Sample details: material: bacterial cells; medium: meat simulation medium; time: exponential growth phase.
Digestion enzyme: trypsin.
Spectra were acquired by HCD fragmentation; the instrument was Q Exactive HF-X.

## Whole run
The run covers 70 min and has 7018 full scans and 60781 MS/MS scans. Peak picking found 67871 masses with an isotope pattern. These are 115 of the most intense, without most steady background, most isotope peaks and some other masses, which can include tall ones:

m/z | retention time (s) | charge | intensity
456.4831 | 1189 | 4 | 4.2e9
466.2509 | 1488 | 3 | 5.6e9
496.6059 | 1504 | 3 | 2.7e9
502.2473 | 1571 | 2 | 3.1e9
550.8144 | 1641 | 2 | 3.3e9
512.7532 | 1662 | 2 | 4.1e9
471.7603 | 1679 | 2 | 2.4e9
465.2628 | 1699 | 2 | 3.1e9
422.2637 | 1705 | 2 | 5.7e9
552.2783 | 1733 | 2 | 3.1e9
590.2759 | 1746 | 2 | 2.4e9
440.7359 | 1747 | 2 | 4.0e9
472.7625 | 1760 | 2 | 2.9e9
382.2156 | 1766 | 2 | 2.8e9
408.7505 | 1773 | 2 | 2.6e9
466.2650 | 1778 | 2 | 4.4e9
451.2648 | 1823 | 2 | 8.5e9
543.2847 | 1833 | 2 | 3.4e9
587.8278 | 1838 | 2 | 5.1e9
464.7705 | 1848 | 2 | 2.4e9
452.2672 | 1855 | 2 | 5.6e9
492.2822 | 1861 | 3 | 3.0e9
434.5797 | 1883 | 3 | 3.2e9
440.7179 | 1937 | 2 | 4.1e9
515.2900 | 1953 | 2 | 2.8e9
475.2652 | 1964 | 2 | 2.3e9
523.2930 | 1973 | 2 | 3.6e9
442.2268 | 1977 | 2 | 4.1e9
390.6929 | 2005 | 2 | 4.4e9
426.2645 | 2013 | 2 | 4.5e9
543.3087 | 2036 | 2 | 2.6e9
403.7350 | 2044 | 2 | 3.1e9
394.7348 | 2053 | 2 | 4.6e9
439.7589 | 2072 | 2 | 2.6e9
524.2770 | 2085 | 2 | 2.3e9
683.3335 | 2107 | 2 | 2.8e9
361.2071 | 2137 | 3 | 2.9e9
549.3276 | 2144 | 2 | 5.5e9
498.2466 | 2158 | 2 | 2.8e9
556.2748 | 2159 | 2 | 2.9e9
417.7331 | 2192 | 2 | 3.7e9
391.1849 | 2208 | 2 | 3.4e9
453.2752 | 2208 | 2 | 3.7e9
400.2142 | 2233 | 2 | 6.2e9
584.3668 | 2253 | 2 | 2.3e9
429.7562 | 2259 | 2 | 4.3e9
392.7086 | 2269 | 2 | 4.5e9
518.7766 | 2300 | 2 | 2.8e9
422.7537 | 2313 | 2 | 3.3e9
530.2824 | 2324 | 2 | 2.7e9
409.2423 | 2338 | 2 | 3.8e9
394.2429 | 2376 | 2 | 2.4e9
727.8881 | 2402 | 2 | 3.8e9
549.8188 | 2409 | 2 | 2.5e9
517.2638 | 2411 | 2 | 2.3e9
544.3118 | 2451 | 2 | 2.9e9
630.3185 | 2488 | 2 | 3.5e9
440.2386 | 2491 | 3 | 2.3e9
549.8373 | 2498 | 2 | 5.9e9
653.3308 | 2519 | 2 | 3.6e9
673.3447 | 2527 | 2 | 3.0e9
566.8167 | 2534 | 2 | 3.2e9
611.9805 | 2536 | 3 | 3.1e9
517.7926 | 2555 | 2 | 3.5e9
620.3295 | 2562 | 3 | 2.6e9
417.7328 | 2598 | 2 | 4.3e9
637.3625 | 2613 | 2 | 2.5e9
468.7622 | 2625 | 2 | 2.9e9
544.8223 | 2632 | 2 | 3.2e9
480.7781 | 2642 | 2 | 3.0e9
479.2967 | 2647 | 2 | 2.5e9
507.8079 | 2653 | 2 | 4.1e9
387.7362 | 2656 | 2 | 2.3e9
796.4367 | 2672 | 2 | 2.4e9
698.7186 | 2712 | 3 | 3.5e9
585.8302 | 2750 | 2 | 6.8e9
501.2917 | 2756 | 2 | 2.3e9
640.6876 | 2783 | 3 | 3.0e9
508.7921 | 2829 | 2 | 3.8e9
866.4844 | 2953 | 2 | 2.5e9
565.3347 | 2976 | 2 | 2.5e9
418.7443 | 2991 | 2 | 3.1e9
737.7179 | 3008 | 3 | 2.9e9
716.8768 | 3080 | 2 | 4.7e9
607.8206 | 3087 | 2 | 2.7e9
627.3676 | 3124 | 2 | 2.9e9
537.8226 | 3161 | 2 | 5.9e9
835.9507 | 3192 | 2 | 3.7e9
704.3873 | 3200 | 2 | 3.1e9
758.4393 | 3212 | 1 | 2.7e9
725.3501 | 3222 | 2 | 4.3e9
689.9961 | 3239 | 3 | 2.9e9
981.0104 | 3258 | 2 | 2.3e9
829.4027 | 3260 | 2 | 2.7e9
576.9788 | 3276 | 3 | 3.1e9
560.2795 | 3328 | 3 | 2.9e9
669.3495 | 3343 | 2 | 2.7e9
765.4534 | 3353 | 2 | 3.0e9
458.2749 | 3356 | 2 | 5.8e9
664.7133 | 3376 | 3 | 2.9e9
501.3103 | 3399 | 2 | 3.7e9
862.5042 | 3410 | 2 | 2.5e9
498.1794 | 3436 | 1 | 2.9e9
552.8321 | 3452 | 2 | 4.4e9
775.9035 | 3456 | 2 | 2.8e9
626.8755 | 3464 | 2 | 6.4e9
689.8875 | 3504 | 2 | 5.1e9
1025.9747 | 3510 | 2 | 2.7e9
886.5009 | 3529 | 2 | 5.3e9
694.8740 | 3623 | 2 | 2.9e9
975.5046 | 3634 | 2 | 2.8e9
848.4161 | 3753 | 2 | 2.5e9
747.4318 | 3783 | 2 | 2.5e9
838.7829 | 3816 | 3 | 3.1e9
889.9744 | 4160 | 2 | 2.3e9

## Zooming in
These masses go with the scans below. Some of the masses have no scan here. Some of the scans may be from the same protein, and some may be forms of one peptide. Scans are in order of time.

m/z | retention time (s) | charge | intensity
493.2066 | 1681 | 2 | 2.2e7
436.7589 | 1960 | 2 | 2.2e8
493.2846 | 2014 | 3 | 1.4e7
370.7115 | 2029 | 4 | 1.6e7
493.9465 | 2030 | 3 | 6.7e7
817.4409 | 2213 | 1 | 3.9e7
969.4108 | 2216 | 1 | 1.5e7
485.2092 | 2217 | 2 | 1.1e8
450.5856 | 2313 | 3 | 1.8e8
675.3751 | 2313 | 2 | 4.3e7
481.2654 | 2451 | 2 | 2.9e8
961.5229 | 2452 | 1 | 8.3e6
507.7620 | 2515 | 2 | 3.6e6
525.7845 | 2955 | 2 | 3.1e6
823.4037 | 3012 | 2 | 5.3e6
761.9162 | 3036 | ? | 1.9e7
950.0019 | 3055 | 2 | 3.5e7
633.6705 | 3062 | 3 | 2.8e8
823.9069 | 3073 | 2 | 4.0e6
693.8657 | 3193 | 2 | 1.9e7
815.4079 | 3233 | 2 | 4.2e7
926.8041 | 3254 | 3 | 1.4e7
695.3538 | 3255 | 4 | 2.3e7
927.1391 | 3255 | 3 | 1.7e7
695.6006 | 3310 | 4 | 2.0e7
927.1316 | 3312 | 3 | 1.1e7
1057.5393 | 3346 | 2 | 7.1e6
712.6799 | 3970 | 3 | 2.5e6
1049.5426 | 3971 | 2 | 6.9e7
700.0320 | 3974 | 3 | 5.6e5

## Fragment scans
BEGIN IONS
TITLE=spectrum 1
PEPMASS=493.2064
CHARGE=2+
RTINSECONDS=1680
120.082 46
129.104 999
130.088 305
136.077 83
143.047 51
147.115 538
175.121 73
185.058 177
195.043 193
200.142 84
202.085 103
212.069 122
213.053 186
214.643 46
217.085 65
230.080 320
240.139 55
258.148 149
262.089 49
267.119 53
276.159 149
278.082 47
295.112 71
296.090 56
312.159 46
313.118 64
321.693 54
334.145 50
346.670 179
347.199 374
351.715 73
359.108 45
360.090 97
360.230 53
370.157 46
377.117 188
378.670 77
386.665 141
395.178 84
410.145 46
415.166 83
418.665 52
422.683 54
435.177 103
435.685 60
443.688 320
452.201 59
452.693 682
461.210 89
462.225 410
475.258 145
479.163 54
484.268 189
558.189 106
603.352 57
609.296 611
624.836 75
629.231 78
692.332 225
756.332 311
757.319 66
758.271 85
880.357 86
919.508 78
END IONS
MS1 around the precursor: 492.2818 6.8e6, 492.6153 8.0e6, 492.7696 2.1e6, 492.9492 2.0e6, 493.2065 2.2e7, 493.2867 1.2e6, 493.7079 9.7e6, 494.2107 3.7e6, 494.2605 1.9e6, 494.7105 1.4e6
Annotated peaks: 147.115: y1; 276.159: y2; 347.199: y3; 462.225: y4; 609.296: y5; 756.332: y6; 378.670: y6²⁺; 230.080: b2; 377.117: b3; 129.104: y1-H2O; 130.088: y1-NH3; 258.148: y2-H2O; 692.332: y6-CH4SO; 346.670: y6-CH4SO²⁺; 370.157: y6-NH3²⁺; 212.069: b2-H2O; 213.053: b2-NH3; 313.118: b3-CH4SO; 359.108: b3-H2O; 360.090: b3-NH3; 202.085: a2; 461.210: parent-CH4SO²⁺; 262.089: internal NM[Oxidation]; 267.119: internal M[Oxidation]F-CO; 295.112: internal M[Oxidation]F; 334.145: internal FDA; 410.145: internal M[Oxidation]FD; 120.082: immonium F
Assignment: DNM[Oxidation]FDAEK
Posterior probability: 99%
Protein: Gluconokinase (gntK, A0AB35G0H5)

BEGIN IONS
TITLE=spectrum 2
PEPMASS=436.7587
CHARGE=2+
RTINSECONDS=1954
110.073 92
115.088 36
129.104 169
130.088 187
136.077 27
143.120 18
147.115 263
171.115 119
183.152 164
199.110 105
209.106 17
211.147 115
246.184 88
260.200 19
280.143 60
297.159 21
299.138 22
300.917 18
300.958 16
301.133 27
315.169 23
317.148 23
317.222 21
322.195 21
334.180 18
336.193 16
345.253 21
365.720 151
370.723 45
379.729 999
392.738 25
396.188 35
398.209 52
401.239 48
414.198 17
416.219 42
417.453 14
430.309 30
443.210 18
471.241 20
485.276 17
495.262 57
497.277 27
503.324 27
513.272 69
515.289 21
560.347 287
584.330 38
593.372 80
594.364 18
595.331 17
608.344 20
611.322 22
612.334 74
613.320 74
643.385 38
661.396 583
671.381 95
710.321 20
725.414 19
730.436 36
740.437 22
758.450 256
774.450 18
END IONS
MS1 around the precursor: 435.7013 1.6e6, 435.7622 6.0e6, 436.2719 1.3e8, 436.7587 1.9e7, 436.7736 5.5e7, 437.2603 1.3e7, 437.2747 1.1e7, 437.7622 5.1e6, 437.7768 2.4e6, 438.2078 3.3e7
Annotated peaks: 147.115: y1; 260.200: y2; 317.222: y3; 430.309: y4; 593.372: y5; 730.436: y6; 365.720: y6²⁺; 401.239: y7²⁺; 280.143: b3; 443.210: b4; 613.320: b6; 129.104: y1-H2O; 130.088: y1-NH3; 115.088: a2; 334.180: internal YLG; 471.241: internal HYLG; 110.073: immonium H; 136.077: immonium Y
Assignment: AAHYLGIK
Posterior probability: 99%
Protein: Gluconokinase (gntK, A0AB35G0H5)

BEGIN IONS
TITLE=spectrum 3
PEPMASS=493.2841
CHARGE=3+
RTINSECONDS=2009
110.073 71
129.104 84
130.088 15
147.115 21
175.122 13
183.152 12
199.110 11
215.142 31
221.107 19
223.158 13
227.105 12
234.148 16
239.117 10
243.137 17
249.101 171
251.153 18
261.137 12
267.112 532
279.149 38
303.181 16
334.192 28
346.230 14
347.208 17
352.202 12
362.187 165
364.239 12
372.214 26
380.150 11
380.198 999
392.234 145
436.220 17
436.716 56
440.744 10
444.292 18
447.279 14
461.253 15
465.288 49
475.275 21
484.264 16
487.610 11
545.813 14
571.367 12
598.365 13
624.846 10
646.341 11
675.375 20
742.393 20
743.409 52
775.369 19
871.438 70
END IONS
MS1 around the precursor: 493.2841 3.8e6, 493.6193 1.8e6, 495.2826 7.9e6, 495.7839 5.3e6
Annotated peaks: 147.115: y1; 234.148: y2; 444.292: y4; 743.409: y7; 372.214: y7²⁺; 440.744: y8²⁺; 545.813: y10²⁺; 624.846: y12²⁺; 675.375: y13²⁺; 598.365: b6; 129.104: y1-H2O; 130.088: y1-NH3; 487.610: parent-NH3³⁺; 110.073: immonium H
Assignment: KTGTPIHPMAPLSK
Posterior probability: 90%
Protein: Gluconokinase (gntK, A0AB35G0H5)

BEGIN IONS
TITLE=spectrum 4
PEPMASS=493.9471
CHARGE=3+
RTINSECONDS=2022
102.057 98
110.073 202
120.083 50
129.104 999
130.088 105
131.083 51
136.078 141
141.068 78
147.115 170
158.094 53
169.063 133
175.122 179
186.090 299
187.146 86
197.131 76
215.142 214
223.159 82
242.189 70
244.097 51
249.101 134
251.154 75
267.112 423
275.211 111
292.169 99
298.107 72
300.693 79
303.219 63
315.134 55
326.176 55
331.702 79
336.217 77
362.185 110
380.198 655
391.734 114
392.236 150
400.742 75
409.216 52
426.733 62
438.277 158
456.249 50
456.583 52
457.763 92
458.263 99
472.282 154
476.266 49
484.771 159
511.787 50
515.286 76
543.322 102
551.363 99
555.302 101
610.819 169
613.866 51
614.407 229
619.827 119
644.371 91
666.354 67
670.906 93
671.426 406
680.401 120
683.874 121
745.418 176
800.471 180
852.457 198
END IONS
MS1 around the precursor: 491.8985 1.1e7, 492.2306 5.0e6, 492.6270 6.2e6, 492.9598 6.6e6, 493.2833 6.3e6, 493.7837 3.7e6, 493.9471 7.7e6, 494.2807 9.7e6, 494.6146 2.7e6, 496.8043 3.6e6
Annotated peaks: 147.115: y1; 275.211: y2; 438.277: y3; 551.363: y4; 680.401: y5; 852.457: y7; 426.733: y7²⁺; 511.787: y9²⁺; 555.302: y10²⁺; 619.827: y11²⁺; 683.874: y12²⁺; 456.249: y12³⁺; 242.189: b2; 458.263: b4; 515.286: b5; 129.104: y1-H2O; 130.088: y1-NH3; 331.702: y5-H2O²⁺; 610.819: y11-H2O²⁺; 102.057: immonium E; 136.078: immonium Y; 456.583: y12³⁺ M+1
Assignment: LKESGLGDEIYKK
Posterior probability: 50%
Alternatives: LKESGIGDEIYKK [50%]
Protein: Gluconokinase (gntK, A0AB35G0H5)

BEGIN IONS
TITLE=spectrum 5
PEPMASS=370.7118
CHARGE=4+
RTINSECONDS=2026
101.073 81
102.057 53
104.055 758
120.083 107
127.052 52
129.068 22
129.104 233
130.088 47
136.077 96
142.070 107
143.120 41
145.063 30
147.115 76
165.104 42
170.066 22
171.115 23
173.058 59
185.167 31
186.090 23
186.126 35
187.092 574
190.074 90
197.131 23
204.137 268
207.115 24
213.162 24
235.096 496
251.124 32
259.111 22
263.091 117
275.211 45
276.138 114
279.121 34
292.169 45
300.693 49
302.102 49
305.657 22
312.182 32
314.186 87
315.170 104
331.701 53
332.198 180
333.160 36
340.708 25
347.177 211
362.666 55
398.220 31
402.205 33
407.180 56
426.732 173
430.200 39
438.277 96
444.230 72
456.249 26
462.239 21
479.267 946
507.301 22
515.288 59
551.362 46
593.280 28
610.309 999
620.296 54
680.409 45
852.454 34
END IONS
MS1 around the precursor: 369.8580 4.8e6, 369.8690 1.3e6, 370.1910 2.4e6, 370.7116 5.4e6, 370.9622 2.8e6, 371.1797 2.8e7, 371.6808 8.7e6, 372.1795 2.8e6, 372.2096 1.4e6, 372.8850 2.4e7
Annotated peaks: 147.115: y1; 275.211: y2; 438.277: y3; 551.362: y4; 680.409: y5; 340.708: y5²⁺; 398.220: y6²⁺; 852.454: y7; 426.732: y7²⁺; 456.249: y12³⁺; 515.288: b5; 129.104: y1-H2O; 130.088: y1-NH3; 331.701: y5-H2O²⁺; 332.198: y5-NH3²⁺; 102.057: immonium E; 136.077: immonium Y
Assignment: LKESGLGDEIYKK
Posterior probability: 45%
Alternatives: LKESGIGDEIYKK [45%]
Protein: Gluconokinase (gntK, A0AB35G0H5)

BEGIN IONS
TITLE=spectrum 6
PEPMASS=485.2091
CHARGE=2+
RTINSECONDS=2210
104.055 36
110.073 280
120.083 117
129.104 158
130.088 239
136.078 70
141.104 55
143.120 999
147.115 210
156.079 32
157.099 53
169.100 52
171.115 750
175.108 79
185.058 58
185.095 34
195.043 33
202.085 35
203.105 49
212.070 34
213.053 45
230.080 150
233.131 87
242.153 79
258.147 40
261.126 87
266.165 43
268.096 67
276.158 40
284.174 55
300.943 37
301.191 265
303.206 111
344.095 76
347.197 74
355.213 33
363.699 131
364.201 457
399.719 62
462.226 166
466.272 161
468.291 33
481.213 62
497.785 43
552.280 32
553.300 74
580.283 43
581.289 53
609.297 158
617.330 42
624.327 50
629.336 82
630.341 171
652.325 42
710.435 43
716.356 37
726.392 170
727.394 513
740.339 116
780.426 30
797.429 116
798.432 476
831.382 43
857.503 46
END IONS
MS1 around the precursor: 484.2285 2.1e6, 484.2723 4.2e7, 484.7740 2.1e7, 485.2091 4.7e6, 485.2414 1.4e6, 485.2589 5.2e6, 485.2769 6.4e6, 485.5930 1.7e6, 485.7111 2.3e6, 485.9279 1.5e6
Against scan 1, this peptide measures about 15.99 Da lighter. The peaks in common include that scan's b2, y1, y2, y3, y4 and y5. Moved by the same mass: that scan's y6 to 740.339.
Annotated peaks: 147.115: y1; 276.158: y2; 347.197: y3; 462.226: y4; 609.297: y5; 740.339: y6; 230.080: b2; 129.104: y1-H2O; 130.088: y1-NH3; 258.147: y2-H2O; 212.070: b2-H2O; 213.053: b2-NH3; 344.095: b3-NH3; 202.085: a2; 104.055: immonium M; 120.083: immonium F
Assignment: DNMFDAEK
Posterior probability: 99%
Protein: Gluconokinase (gntK, A0AB35G0H5)

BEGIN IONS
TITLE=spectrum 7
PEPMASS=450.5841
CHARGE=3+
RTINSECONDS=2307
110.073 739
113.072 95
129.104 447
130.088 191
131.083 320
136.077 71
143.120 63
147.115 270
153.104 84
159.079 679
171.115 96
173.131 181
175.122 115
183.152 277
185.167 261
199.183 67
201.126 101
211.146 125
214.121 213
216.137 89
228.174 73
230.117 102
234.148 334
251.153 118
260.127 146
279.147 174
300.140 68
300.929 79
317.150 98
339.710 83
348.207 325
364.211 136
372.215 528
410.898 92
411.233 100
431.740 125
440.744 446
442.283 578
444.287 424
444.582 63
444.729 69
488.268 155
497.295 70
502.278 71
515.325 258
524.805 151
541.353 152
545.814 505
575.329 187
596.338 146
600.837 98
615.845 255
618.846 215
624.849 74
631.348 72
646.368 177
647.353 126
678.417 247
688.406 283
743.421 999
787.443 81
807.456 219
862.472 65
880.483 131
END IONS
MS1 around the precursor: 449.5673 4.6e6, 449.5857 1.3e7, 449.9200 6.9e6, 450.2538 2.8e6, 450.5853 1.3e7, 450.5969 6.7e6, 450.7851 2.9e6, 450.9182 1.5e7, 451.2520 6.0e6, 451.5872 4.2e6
Compared with scan 3, this peptide measures about 128.10 Da lighter. Recurring here: that scan's y1, y2, y4, y7, y7²⁺, y8²⁺, y10²⁺ and y12²⁺.
Annotated peaks: 147.115: y1; 234.148: y2; 444.287: y4; 515.325: y5; 646.368: y6; 743.421: y7; 372.215: y7²⁺; 880.483: y8; 440.744: y8²⁺; 545.814: y10²⁺; 364.211: y10³⁺; 596.338: y11²⁺; 624.849: y12²⁺; 159.079: b2; 260.127: b3; 129.104: y1-H2O; 130.088: y1-NH3; 216.137: y2-H2O; 862.472: y8-H2O; 431.740: y8-H2O²⁺; 615.845: y12-H2O²⁺; 444.729: b9-H2O²⁺; 131.083: a2; 444.582: parent-H2O³⁺; 183.152: internal PI-CO; 211.146: internal PI; 251.153: internal IH; 300.140: internal PMA; 348.207: internal PIH; 110.073: immonium H
Assignment: TGTPIHPMAPLSK
Posterior probability: 99%
Protein: Gluconokinase (gntK, A0AB35G0H5)
Likely co-fragmented peptide: ISTGAIEHVPVAR (3+, m/z 450.59): 175.122: y1; 201.126: b2; 442.283: y4; 541.353: y5; 678.417: y6; 807.456: y7

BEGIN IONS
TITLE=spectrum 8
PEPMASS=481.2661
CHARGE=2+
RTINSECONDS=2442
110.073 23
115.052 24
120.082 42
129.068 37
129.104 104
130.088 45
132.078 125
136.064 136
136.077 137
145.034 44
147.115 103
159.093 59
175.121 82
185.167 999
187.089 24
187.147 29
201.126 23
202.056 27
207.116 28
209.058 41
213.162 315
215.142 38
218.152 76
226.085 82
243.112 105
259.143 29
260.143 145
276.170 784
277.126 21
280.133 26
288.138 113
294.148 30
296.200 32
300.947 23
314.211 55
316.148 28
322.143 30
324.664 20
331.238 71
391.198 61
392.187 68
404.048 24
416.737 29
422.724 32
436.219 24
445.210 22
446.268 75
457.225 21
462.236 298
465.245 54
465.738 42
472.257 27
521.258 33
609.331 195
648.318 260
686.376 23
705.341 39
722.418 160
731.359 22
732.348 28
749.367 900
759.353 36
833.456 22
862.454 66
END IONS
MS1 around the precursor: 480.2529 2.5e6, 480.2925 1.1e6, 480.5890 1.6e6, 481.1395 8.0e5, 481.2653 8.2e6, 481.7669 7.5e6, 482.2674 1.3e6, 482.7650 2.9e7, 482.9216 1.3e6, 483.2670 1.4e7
Annotated peaks: 175.121: y1; 276.170: y2; 391.198: y3; 462.236: y4; 648.318: y5; 324.664: y5²⁺; 749.367: y6; 862.454: y7; 213.162: b2; 314.211: b3; 259.143: y2-NH3; 445.210: y4-NH3; 316.148: y5-NH3²⁺; 731.359: y6-H2O; 422.724: y7-H2O²⁺; 296.200: b3-H2O; 185.167: a2; 472.257: parent-H2O²⁺; 187.147: internal IT-CO; 215.142: internal IT; 260.143: internal TW-CO; 288.138: internal TW; 159.093: immonium W
Assignment: VITWADTR
Posterior probability: 99%
Protein: Gluconokinase (gntK, A0AB35G0H5)

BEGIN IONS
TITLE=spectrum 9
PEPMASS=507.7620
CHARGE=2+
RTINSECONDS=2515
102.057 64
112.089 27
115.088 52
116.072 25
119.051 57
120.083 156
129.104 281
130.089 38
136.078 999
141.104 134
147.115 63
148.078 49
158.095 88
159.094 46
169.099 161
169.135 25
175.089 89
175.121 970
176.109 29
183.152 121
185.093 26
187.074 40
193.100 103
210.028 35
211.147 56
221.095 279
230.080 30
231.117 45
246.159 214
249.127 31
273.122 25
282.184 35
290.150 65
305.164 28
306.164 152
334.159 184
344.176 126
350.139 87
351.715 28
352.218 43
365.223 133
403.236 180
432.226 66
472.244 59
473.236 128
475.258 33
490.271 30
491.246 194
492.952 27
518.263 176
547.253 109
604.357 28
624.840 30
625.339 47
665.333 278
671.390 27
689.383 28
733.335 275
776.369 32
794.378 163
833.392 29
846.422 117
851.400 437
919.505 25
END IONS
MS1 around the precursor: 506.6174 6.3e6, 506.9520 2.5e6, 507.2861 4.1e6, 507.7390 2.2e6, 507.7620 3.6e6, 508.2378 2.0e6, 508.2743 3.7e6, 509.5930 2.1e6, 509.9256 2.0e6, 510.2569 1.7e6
Annotated peaks: 175.121: y1; 246.159: y2; 432.226: y4; 547.253: y5; 733.335: y6; 846.422: y7; 472.244: y8²⁺; 169.099: b2; 282.184: b3; 158.095: y1-NH3; 141.104: a2; 112.089: immonium R-NH3; 159.094: immonium W
Assignment: APIWDAN[Deamidated]AR
Posterior probability: 98%
Protein: Gluconokinase (gntK, A0AB35G0H5)

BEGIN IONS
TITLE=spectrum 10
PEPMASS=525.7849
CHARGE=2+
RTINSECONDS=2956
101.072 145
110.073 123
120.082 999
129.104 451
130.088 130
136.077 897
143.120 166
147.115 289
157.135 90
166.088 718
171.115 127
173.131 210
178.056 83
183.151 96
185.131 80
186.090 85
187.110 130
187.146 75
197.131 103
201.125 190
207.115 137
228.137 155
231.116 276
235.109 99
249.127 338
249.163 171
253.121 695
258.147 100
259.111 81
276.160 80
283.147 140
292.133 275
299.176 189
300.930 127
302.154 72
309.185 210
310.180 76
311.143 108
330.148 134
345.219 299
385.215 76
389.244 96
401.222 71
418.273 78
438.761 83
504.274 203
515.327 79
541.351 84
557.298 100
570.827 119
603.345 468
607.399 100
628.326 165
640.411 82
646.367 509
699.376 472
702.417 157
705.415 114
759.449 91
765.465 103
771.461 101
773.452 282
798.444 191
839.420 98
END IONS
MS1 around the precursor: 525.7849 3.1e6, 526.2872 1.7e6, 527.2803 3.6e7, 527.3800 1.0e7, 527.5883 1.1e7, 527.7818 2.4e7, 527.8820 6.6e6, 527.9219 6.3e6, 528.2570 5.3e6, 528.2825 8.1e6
Annotated peaks: 166.088: y1; 253.121: y2; 557.298: b5; 699.376: b7; 798.444: b8; 235.109: y2-H2O; 258.147: internal AVS; 385.215: internal DVVA; 120.082: immonium F
Assignment: KDDVVAAVSF
Posterior probability: 99%
Protein: Gluconokinase (gntK, A0AB35G0H5)

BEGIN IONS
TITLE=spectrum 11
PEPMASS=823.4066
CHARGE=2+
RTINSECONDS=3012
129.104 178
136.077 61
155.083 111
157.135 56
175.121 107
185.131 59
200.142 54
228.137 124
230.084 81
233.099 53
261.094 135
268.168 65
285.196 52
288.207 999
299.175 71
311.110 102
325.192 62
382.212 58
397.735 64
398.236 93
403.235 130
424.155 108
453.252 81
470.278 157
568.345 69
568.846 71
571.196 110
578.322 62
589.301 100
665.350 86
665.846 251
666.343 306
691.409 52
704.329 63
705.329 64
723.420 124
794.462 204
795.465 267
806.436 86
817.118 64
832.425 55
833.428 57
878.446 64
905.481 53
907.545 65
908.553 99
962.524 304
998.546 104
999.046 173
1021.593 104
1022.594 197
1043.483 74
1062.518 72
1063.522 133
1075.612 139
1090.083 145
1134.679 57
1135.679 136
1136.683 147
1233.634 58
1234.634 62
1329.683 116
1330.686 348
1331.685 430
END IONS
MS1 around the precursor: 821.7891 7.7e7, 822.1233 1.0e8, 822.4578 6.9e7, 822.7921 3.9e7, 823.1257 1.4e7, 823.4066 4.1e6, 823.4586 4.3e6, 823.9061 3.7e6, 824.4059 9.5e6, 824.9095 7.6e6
Annotated peaks: 578.322: y6; 691.409: y7; 806.436: y8; 453.252: y9²⁺; 962.524: y10; 1075.612: y11; 261.094: b2; 424.155: b3; 571.196: b4; 129.104: y1-H2O; 233.099: a2; 136.077: immonium Y
Assignment: MEYM[Oxidation]IGVDLGTTATK
Posterior probability: 99%
Protein: Gluconokinase (gntK, A0AB35G0H5)

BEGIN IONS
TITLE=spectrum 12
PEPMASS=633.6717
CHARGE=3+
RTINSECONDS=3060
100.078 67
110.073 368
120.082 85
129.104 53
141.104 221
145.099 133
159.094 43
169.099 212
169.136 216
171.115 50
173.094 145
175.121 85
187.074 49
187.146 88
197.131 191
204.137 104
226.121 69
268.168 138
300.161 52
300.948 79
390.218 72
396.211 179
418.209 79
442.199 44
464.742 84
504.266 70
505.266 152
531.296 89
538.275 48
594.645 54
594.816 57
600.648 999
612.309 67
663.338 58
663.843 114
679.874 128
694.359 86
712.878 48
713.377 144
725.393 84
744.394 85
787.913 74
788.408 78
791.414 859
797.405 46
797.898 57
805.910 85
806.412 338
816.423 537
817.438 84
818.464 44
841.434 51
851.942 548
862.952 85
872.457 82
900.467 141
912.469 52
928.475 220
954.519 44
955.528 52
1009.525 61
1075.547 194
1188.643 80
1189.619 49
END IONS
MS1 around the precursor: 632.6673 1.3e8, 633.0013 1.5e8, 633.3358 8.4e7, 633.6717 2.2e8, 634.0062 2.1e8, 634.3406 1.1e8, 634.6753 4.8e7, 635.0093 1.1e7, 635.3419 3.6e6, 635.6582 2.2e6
Annotated peaks: 175.121: y1; 418.209: y4; 531.296: y5; 694.359: y6; 791.414: y7; 396.211: y7²⁺; 928.475: y8; 464.742: y8²⁺; 1075.547: y9; 538.275: y9²⁺; 594.816: y10²⁺; 679.874: y12²⁺; 744.394: y13²⁺; 787.913: y14²⁺; 816.423: y15²⁺; 851.942: y16²⁺; 900.467: y17²⁺; 600.648: y17³⁺; 197.131: b2; 268.168: b3; 862.952: b17²⁺; 169.136: a2; 141.104: internal PA-CO; 169.099: internal PA; 171.115: internal GL; 187.074: internal EG; 226.121: internal PAG; 300.161: internal EGL; 442.199: internal PAGSE; 110.073: immonium H; 120.082: immonium F; 788.408: y14²⁺ M+1
Assignment: VPAGSEGLIFHPYLGGER
Posterior probability: 99%
Protein: Gluconokinase (gntK, A0AB35G0H5)

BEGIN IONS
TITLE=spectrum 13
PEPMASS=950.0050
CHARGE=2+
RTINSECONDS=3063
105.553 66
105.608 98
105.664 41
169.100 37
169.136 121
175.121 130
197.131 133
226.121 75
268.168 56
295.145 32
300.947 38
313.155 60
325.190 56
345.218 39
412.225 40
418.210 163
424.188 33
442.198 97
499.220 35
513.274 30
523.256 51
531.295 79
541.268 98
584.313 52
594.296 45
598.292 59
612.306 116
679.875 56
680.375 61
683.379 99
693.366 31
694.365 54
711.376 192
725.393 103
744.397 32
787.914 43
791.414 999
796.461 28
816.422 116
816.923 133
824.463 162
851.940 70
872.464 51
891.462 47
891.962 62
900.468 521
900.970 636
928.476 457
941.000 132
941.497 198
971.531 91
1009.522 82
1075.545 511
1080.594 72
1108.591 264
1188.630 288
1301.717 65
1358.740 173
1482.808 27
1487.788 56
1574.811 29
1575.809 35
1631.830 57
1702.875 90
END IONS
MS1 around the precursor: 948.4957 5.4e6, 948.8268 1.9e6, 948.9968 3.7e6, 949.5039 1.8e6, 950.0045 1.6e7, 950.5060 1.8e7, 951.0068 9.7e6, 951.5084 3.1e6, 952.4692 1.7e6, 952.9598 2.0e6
The same neutral mass as scan 12, at another charge and at about the same time. Shared peaks include scan 12's y8, y9, y12²⁺, y13²⁺, y14²⁺, y15²⁺, y16²⁺ and y17²⁺.
Annotated peaks: 175.121: y1; 418.210: y4; 531.295: y5; 694.365: y6; 791.414: y7; 928.476: y8; 1075.545: y9; 1188.630: y10; 1301.717: y11; 1358.740: y12; 679.875: y12²⁺; 1487.788: y13; 744.397: y13²⁺; 1574.811: y14; 787.914: y14²⁺; 1631.830: y15; 816.422: y15²⁺; 1702.875: y16; 851.940: y16²⁺; 900.468: y17²⁺; 197.131: b2; 268.168: b3; 325.190: b4; 412.225: b5; 541.268: b6; 598.292: b7; 711.376: b8; 824.463: b9; 971.531: b10; 1108.591: b11; 891.462: y17-H2O²⁺; 891.962: y17-NH3²⁺; 523.256: b6-H2O; 693.366: b8-H2O; 169.136: a2; 513.274: a6; 683.379: a8; 796.461: a9; 1080.594: a11; 941.000: parent-H2O²⁺; 941.497: parent-NH3²⁺; 169.100: internal PA; 226.121: internal PAG; 313.155: internal PAGS; 442.198: internal PAGSE; 499.220: internal PAGSEG; 680.375: y12²⁺ M+1; 816.923: y15²⁺ M+1; 900.970: y17²⁺ M+1; 1575.809: y14 M+1
Assignment: VPAGSEGLIFHPYLGGER
Posterior probability: 99%
Protein: Gluconokinase (gntK, A0AB35G0H5)

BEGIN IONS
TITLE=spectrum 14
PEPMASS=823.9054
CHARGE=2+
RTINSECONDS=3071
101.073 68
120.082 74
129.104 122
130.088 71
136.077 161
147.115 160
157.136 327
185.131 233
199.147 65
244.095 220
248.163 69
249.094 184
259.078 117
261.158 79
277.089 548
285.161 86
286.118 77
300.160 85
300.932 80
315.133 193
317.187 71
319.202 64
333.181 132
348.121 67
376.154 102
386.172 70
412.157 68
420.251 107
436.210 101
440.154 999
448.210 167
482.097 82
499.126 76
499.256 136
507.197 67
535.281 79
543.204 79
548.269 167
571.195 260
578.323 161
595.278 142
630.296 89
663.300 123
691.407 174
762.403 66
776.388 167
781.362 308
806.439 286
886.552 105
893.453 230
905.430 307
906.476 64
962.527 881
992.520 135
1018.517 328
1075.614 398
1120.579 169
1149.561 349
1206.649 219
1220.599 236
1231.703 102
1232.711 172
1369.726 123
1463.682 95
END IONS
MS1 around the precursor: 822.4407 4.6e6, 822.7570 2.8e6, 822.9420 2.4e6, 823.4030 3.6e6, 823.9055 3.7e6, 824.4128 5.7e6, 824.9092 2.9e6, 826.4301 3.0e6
Annotated peaks: 147.115: y1; 248.163: y2; 319.202: y3; 420.251: y4; 578.323: y6; 691.407: y7; 806.439: y8; 962.527: y10; 1075.614: y11; 1206.649: y12; 1369.726: y13; 277.089: b2; 440.154: b3; 571.195: b4; 129.104: y1-H2O; 130.088: y1-NH3; 259.078: b2-H2O; 376.154: b3-CH4SO; 507.197: b4-CH4SO; 249.094: a2; 412.157: a3; 543.204: a4; 136.077: immonium Y
Assignment: M[Oxidation]EYMIGVDLGTTATK with an M+1 precursor
Posterior probability: 99%
Protein: Gluconokinase (gntK, A0AB35G0H5)

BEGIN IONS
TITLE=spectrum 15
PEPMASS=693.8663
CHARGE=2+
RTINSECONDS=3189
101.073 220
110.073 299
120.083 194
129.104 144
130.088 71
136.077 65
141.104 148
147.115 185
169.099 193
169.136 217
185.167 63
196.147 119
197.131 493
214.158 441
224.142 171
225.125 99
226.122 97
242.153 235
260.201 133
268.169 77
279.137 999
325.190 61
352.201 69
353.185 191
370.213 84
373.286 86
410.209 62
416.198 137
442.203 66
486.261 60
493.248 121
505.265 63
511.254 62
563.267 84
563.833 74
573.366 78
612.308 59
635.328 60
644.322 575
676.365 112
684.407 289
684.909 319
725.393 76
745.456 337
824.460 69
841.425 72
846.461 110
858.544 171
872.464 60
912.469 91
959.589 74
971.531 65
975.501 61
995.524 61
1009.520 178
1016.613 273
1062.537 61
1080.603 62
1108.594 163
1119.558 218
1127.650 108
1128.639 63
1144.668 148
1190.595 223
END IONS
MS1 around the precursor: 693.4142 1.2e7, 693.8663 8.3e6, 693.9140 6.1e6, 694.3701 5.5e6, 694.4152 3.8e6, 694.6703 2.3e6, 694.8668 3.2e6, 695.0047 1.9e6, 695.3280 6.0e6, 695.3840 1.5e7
Compared with scan 12, this peptide measures about 512.28 Da lighter. Recurring here: scan 12's b2 and b3. Shifted by that mass: scan 12's y7 to 279.137 (y2 here), y8 to 416.198 (y3 here), y9 to 563.267 (y4 here).
Annotated peaks: 279.137: y2; 416.198: y3; 563.267: y4; 846.461: y7; 975.501: y8; 1062.537: y9; 1119.558: y10; 1190.595: y11; 197.131: b2; 268.169: b3; 325.190: b4; 824.460: b9; 971.531: b10; 1108.594: b11; 635.328: y12-H2O²⁺; 169.136: a2; 141.104: internal PA-CO; 169.099: internal PA; 226.122: internal PAG; 110.073: immonium H; 120.083: immonium F; 136.077: immonium Y
Assignment: VPAGSEGLIFHPY
Posterior probability: 99%
Protein: Gluconokinase (gntK, A0AB35G0H5)

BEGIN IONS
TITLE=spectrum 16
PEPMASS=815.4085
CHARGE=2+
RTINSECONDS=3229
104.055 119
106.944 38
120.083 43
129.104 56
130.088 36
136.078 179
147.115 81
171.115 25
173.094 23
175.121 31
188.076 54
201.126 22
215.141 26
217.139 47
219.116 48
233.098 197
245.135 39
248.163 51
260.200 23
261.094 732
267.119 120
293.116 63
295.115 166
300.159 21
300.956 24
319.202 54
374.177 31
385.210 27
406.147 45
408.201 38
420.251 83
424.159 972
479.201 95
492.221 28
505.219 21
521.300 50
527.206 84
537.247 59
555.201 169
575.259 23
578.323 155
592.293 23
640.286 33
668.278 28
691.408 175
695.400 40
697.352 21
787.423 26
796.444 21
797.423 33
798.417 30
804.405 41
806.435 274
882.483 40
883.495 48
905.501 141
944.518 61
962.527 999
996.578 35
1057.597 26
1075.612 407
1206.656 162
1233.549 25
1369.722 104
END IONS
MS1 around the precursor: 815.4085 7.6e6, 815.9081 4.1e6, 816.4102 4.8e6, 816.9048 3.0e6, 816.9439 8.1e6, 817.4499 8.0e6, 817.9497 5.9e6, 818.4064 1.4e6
Relative to scan 11, this peptide measures about 16.00 Da lighter. The peaks in common include scan 11's b2, b3, y6, y7, y8, y10 and y11. Moved by the same mass: scan 11's b4 to 555.201.
Annotated peaks: 147.115: y1; 248.163: y2; 319.202: y3; 420.251: y4; 521.300: y5; 578.323: y6; 691.408: y7; 806.435: y8; 905.501: y9; 962.527: y10; 1075.612: y11; 1206.656: y12; 1369.722: y13; 261.094: b2; 424.159: b3; 555.201: b4; 129.104: y1-H2O; 130.088: y1-NH3; 944.518: y10-H2O; 1057.597: y11-H2O; 406.147: b3-H2O; 233.098: a2; 527.206: a4; 171.115: internal IG; 173.094: internal TA; 217.139: internal MI-CO; 245.135: internal MI; 267.119: internal YM-CO; 293.116: internal EY; 295.115: internal YM; 385.210: internal IGVD; 408.201: internal YMI; 537.247: internal EYMI; 104.055: immonium M; 136.078: immonium Y
Assignment: MEYMIGVDLGTTATK
Posterior probability: 99%
Protein: Gluconokinase (gntK, A0AB35G0H5)

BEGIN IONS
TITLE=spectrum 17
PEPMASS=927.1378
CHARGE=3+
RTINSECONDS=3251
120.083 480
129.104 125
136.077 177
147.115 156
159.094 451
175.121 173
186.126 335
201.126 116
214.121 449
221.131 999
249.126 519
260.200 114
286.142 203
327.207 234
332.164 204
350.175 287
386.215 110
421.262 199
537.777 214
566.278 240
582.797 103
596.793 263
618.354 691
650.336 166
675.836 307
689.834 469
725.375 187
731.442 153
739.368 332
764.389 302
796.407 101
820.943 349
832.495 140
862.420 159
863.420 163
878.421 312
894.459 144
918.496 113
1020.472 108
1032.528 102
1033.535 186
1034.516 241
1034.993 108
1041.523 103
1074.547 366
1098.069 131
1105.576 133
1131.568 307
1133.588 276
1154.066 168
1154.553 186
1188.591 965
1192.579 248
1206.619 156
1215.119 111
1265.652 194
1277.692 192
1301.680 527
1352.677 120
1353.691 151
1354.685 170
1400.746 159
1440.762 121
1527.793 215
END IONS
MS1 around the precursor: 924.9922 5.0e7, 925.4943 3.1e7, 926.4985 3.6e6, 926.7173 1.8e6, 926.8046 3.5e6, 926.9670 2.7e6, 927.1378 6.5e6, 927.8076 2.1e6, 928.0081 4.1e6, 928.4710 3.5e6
Annotated peaks: 175.121: y1; 421.262: y3; 650.336: y6; 878.421: y8; 1074.547: y10; 537.777: y10²⁺; 1131.568: y11; 1188.591: y12; 1301.680: y13; 1400.746: y14; 1041.523: y19²⁺; 1098.069: y20²⁺; 1133.588: y21²⁺; 1215.119: y22²⁺; 1265.652: y23²⁺; 249.126: b2; 350.175: b3; 1192.579: b10; 596.793: b10²⁺; 689.834: b11²⁺; 739.368: b12²⁺; 1032.528: y19-H2O²⁺; 332.164: b3-H2O; 221.131: a2; 186.126: internal VN-CO; 214.121: internal VN; 327.207: internal VIGG; 120.083: immonium F; 136.077: immonium Y; 159.094: immonium W
Assignment: TFTYALDKDHWVIGGPVNNGGDVFR with an M+1 precursor
Posterior probability: 99%
Protein: Gluconokinase (gntK, A0AB35G0H5)

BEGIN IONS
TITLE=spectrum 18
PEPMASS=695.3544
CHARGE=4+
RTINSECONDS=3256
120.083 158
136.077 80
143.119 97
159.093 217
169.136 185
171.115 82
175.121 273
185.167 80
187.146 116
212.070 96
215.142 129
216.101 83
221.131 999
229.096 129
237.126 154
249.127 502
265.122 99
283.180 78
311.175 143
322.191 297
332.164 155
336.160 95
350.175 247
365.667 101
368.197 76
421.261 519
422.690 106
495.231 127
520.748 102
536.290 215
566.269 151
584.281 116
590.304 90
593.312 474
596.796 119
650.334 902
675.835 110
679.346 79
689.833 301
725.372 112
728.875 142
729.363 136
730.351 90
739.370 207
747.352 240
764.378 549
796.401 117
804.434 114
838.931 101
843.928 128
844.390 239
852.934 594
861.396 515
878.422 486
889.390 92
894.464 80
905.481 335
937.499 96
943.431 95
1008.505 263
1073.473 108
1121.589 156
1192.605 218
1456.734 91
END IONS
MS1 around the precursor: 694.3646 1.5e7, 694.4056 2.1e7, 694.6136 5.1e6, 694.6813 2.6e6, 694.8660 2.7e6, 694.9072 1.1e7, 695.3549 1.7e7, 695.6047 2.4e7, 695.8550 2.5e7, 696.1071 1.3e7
Annotated peaks: 175.121: y1; 322.191: y2; 421.261: y3; 536.290: y4; 593.312: y5; 650.334: y6; 764.378: y7; 878.422: y8; 249.127: b2; 350.175: b3; 584.281: b5; 596.796: b10²⁺; 689.833: b11²⁺; 739.370: b12²⁺; 852.934: b15²⁺; 729.363: b20³⁺; 747.352: y7-NH3; 861.396: y8-NH3; 332.164: b3-H2O; 495.231: b4-H2O; 566.269: b5-H2O; 843.928: b15-H2O²⁺; 221.131: a2; 143.119: internal IG-CO; 171.115: internal IG; 229.096: internal NN; 237.126: internal TY-CO; 265.122: internal TY; 311.175: internal PVN; 336.160: internal TYA; 368.197: internal GPVN; 120.083: immonium F; 136.077: immonium Y; 159.093: immonium W
Assignment: TFTYALDKDHWVIGGPVNNGGDVFR
Posterior probability: 99%
Protein: Gluconokinase (gntK, A0AB35G0H5)

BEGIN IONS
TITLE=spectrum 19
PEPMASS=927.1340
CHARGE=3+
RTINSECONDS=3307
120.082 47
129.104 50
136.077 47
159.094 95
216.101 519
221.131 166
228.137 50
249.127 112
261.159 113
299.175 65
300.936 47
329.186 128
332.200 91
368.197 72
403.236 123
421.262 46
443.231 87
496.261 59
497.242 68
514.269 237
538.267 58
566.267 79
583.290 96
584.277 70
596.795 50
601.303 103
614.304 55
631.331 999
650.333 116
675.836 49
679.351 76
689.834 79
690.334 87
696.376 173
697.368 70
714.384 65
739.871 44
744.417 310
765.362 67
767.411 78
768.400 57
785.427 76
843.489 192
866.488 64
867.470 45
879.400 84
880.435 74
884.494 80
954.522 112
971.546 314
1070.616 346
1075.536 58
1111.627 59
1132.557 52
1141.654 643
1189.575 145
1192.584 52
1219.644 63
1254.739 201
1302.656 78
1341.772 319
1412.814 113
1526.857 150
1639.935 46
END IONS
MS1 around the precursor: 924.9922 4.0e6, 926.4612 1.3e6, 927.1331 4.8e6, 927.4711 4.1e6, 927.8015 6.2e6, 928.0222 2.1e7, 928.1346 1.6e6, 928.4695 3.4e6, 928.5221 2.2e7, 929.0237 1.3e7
Compared with scan 18, the neutral mass is about 0.99 Da heavier. Shared peaks include scan 18's b2, b5, b10²⁺, b11²⁺, y3 and y6. Moved by the same mass: scan 18's y7 to 765.362, y8 to 879.400.
Annotated peaks: 421.262: y3; 650.333: y6; 765.362: y7; 879.400: y8; 1075.536: y10; 538.267: y10²⁺; 1132.557: y11; 1189.575: y12; 1302.656: y13; 249.127: b2; 584.277: b5; 697.368: b6; 1192.584: b10; 596.795: b10²⁺; 689.834: b11²⁺; 566.267: b5-H2O; 679.351: b6-H2O; 221.131: a2; 120.082: immonium F; 136.077: immonium Y; 159.094: immonium W; 690.334: b11²⁺ M+1
Assignment: TFTYALDKDHWVIGGPVNN[Deamidated]GGDVFR
Posterior probability: 98%
Protein: Gluconokinase (gntK, A0AB35G0H5)

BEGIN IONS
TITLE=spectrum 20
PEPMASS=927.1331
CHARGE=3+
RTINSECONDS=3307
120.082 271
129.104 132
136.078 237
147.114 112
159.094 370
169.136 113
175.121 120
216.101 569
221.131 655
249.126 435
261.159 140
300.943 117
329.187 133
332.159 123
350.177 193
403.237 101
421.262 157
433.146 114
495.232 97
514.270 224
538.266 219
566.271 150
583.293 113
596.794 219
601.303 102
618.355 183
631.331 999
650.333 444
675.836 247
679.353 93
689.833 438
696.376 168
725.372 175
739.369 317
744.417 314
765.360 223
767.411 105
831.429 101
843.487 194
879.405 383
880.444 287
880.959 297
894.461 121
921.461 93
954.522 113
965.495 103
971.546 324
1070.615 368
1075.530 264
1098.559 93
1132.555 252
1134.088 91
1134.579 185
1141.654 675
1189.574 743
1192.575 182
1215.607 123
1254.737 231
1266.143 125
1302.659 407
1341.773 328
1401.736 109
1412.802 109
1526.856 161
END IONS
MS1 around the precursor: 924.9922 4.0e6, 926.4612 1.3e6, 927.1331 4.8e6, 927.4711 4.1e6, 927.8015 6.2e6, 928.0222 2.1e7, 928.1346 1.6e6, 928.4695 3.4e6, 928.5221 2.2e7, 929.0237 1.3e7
The same precursor as scan 19 and at about the same time. The peaks in common include that scan's y6, y7, y8, y10, y10²⁺, y11, y12 and y13.
Annotated peaks: 175.121: y1; 421.262: y3; 650.333: y6; 765.360: y7; 879.405: y8; 1075.530: y10; 538.266: y10²⁺; 1132.555: y11; 1189.574: y12; 1302.659: y13; 1401.736: y14; 1098.559: y20²⁺; 1134.088: y21²⁺; 1215.607: y22²⁺; 1266.143: y23²⁺; 249.126: b2; 350.177: b3; 1192.575: b10; 596.794: b10²⁺; 689.833: b11²⁺; 739.369: b12²⁺; 332.159: b3-H2O; 495.232: b4-H2O; 566.271: b5-H2O; 679.353: b6-H2O; 221.131: a2; 921.461: parent-NH3³⁺; 120.082: immonium F; 136.078: immonium Y; 159.094: immonium W
Assignment: TFTYALDKDHWVIGGPVNN[Deamidated]GGDVFR
Posterior probability: 99%
Protein: Gluconokinase (gntK, A0AB35G0H5)

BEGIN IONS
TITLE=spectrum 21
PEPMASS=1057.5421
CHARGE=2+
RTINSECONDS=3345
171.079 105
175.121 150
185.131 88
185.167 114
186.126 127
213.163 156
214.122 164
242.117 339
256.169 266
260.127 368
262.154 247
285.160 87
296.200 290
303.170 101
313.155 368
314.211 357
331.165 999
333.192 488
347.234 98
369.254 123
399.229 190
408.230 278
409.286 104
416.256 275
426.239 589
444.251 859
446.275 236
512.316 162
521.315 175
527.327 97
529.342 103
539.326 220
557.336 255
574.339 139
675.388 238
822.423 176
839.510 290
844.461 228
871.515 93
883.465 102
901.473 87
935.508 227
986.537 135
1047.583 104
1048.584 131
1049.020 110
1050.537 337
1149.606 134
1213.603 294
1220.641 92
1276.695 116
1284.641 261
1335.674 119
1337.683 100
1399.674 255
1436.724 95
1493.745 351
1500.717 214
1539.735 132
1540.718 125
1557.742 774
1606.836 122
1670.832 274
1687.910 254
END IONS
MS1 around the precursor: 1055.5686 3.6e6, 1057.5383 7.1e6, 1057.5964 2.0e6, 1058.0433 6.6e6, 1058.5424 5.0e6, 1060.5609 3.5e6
Annotated peaks: 175.121: y1; 262.154: y2; 333.192: y3; 446.275: y4; 574.339: y5; 675.388: y6; 822.423: y7; 935.508: y8; 1050.537: y9; 1213.603: y10; 1284.641: y11; 1399.674: y12; 1500.717: y13; 1557.742: y14; 1670.832: y15; 260.127: b3; 331.165: b4; 444.251: b5; 557.336: b6; 901.473: b10; 871.515: y8-CH4SO; 986.537: y9-CH4SO; 1149.606: y10-CH4SO; 1220.641: y11-CH4SO; 1335.674: y12-CH4SO; 1436.724: y13-CH4SO; 1493.745: y14-CH4SO; 1539.735: y14-H2O; 1606.836: y15-CH4SO; 171.079: b2-H2O; 242.117: b3-H2O; 313.155: b4-H2O; 426.239: b5-H2O; 539.326: b6-H2O; 883.465: b10-H2O; 303.170: a4; 416.256: a5; 529.342: a6; 1049.020: parent-NH3²⁺; 185.131: internal AL; 256.169: internal AAL; 369.254: internal AALL
Assignment: STAALLGTDAYDLM[Oxidation]TQIASR
Posterior probability: 99%
Protein: Gluconokinase (gntK, A0AB35G0H5)

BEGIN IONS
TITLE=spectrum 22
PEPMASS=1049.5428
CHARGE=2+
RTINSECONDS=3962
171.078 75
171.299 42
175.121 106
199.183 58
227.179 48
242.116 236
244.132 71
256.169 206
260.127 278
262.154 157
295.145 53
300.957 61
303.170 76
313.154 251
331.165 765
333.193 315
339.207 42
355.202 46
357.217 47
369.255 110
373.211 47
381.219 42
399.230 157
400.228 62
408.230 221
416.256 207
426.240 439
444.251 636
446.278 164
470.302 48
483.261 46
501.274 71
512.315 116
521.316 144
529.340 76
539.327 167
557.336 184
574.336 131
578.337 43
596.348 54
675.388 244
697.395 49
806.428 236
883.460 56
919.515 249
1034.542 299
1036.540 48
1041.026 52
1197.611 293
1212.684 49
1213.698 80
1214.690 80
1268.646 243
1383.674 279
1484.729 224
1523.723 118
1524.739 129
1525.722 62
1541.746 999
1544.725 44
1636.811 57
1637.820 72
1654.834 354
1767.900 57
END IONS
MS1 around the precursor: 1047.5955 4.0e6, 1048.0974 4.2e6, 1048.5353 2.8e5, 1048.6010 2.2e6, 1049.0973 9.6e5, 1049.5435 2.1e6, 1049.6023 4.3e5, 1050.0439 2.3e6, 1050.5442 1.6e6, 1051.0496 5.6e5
Compared with scan 21, this peptide measures about 16.00 Da lighter. Shared peaks include that scan's b5, b6, y1, y2, y3, y4, y5 and y6. Moved by the same mass: scan 21's y7 to 806.428, y8 to 919.515, y9 to 1034.542, y10 to 1197.611, y11 to 1268.646.
Annotated peaks: 175.121: y1; 262.154: y2; 333.193: y3; 446.278: y4; 574.336: y5; 675.388: y6; 806.428: y7; 919.515: y8; 1034.542: y9; 1197.611: y10; 1268.646: y11; 1383.674: y12; 1484.729: y13; 1541.746: y14; 1654.834: y15; 260.127: b3; 331.165: b4; 444.251: b5; 557.336: b6; 1524.739: b15; 1523.723: y14-H2O; 1636.811: y15-H2O; 171.078: b2-H2O; 242.116: b3-H2O; 313.154: b4-H2O; 426.240: b5-H2O; 539.327: b6-H2O; 596.348: b7-H2O; 697.395: b8-H2O; 883.460: b10-H2O; 303.170: a4; 416.256: a5; 529.340: a6; 1041.026: parent-NH3²⁺; 199.183: internal LL-CO; 227.179: internal LL; 244.132: internal TAA; 256.169: internal AAL; 357.217: internal TAAL; 369.255: internal AALL; 1637.820: y15-H2O M+1
Assignment: STAALLGTDAYDLMTQIASR
Posterior probability: 99%
Protein: Gluconokinase (gntK, A0AB35G0H5)

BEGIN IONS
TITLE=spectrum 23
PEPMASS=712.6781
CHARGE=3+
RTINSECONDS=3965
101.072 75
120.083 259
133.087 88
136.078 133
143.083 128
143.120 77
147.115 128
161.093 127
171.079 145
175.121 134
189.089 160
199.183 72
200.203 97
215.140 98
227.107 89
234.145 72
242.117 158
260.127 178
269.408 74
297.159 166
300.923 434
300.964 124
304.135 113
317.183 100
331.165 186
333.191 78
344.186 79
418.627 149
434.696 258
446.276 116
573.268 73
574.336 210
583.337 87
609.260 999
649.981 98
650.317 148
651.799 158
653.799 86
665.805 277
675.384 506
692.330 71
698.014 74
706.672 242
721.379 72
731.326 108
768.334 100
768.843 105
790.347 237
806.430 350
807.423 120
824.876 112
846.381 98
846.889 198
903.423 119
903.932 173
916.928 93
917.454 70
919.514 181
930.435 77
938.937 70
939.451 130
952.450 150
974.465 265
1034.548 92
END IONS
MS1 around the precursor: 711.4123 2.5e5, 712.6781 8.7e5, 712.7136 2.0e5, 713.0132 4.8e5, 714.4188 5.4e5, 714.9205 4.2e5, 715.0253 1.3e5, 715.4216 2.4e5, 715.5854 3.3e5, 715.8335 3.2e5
Relative to scan 22, this peptide measures about 37.94 Da heavier. The peaks in common include that scan's y1, y3, y4, y5, y6, y7, y8 and y9.
Annotated peaks: 175.121: y1; 333.191: y3; 446.276: y4; 574.336: y5; 675.384: y6; 806.430: y7; 919.514: y8; 1034.548: y9; 790.347: y14²⁺; 846.889: y15²⁺; 903.423: y16²⁺; 938.937: y17²⁺; 974.465: y18²⁺; 649.981: y18³⁺; 189.089: b2; 260.127: b3; 331.165: b4; 930.435: y17-NH3²⁺; 171.079: b2-H2O; 242.117: b3-H2O; 161.093: a2; 706.672: parent-H2O³⁺; 101.072: immonium Q; 136.078: immonium Y; 650.317: y18³⁺ M+1; 903.932: y16²⁺ M+1
Assignment: STAALLGTDAYDLMTQIASR, carrying a calcium ion in place of two protons (+37.947 Da) at an undetermined site
Posterior probability: 90%
Protein: Gluconokinase (gntK, A0AB35G0H5)

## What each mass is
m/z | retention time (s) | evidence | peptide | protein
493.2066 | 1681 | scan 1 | DNM[Oxidation]FDAEK | gntK
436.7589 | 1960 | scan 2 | AAHYLGIK | gntK
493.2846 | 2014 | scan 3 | KTGTPIHPMAPLSK | gntK
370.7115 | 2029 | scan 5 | LKESGLGDEIYKK (I or L uncertain) | gntK
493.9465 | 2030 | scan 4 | LKESGLGDEIYKK (I or L uncertain) | gntK
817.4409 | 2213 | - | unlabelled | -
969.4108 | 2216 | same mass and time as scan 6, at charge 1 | DNMFDAEK | gntK
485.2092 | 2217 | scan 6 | DNMFDAEK | gntK
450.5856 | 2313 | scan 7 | TGTPIHPMAPLSK | gntK
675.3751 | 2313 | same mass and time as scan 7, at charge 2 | TGTPIHPMAPLSK | gntK
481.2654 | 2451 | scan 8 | VITWADTR | gntK
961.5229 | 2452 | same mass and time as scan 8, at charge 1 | VITWADTR | gntK
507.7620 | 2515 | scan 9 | APIWDAN[Deamidated]AR | gntK
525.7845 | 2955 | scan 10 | KDDVVAAVSF | gntK
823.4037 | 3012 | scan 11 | MEYM[Oxidation]IGVDLGTTATK | gntK
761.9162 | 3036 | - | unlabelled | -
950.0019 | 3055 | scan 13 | VPAGSEGLIFHPYLGGER | gntK
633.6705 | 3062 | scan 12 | VPAGSEGLIFHPYLGGER | gntK
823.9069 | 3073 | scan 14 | M[Oxidation]EYMIGVDLGTTATK with an M+1 precursor | gntK
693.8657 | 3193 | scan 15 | VPAGSEGLIFHPY | gntK
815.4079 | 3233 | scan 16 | MEYMIGVDLGTTATK | gntK
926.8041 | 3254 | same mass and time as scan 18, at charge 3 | TFTYALDKDHWVIGGPVNNGGDVFR | gntK
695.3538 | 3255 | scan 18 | TFTYALDKDHWVIGGPVNNGGDVFR | gntK
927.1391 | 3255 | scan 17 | TFTYALDKDHWVIGGPVNNGGDVFR with an M+1 precursor | gntK
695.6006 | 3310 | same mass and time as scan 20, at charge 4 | TFTYALDKDHWVIGGPVNN[Deamidated]GGDVFR | gntK
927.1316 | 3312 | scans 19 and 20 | TFTYALDKDHWVIGGPVNN[Deamidated]GGDVFR | gntK
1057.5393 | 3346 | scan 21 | STAALLGTDAYDLM[Oxidation]TQIASR | gntK
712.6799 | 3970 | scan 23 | STAALLGTDAYDLMTQIASR with a calcium ion in place of two protons (+37.947 Da); the site is not settled | gntK
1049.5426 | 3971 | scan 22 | STAALLGTDAYDLMTQIASR | gntK
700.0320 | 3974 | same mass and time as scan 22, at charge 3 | STAALLGTDAYDLMTQIASR | gntK

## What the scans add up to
- Scans 1, 2, 3, 4, 5, 6, 7, 8, 9, 10, 11, 12, 13, 14, 15, 16, 17, 18, 19, 20, 21, 22 and 23: 13 peptides of Gluconokinase (gntK, A0AB35G0H5). These scans cover residues 1-15, 69-78, 98-105, 113-138, 153-160, 282-306 and 310-364 of its 512 residues.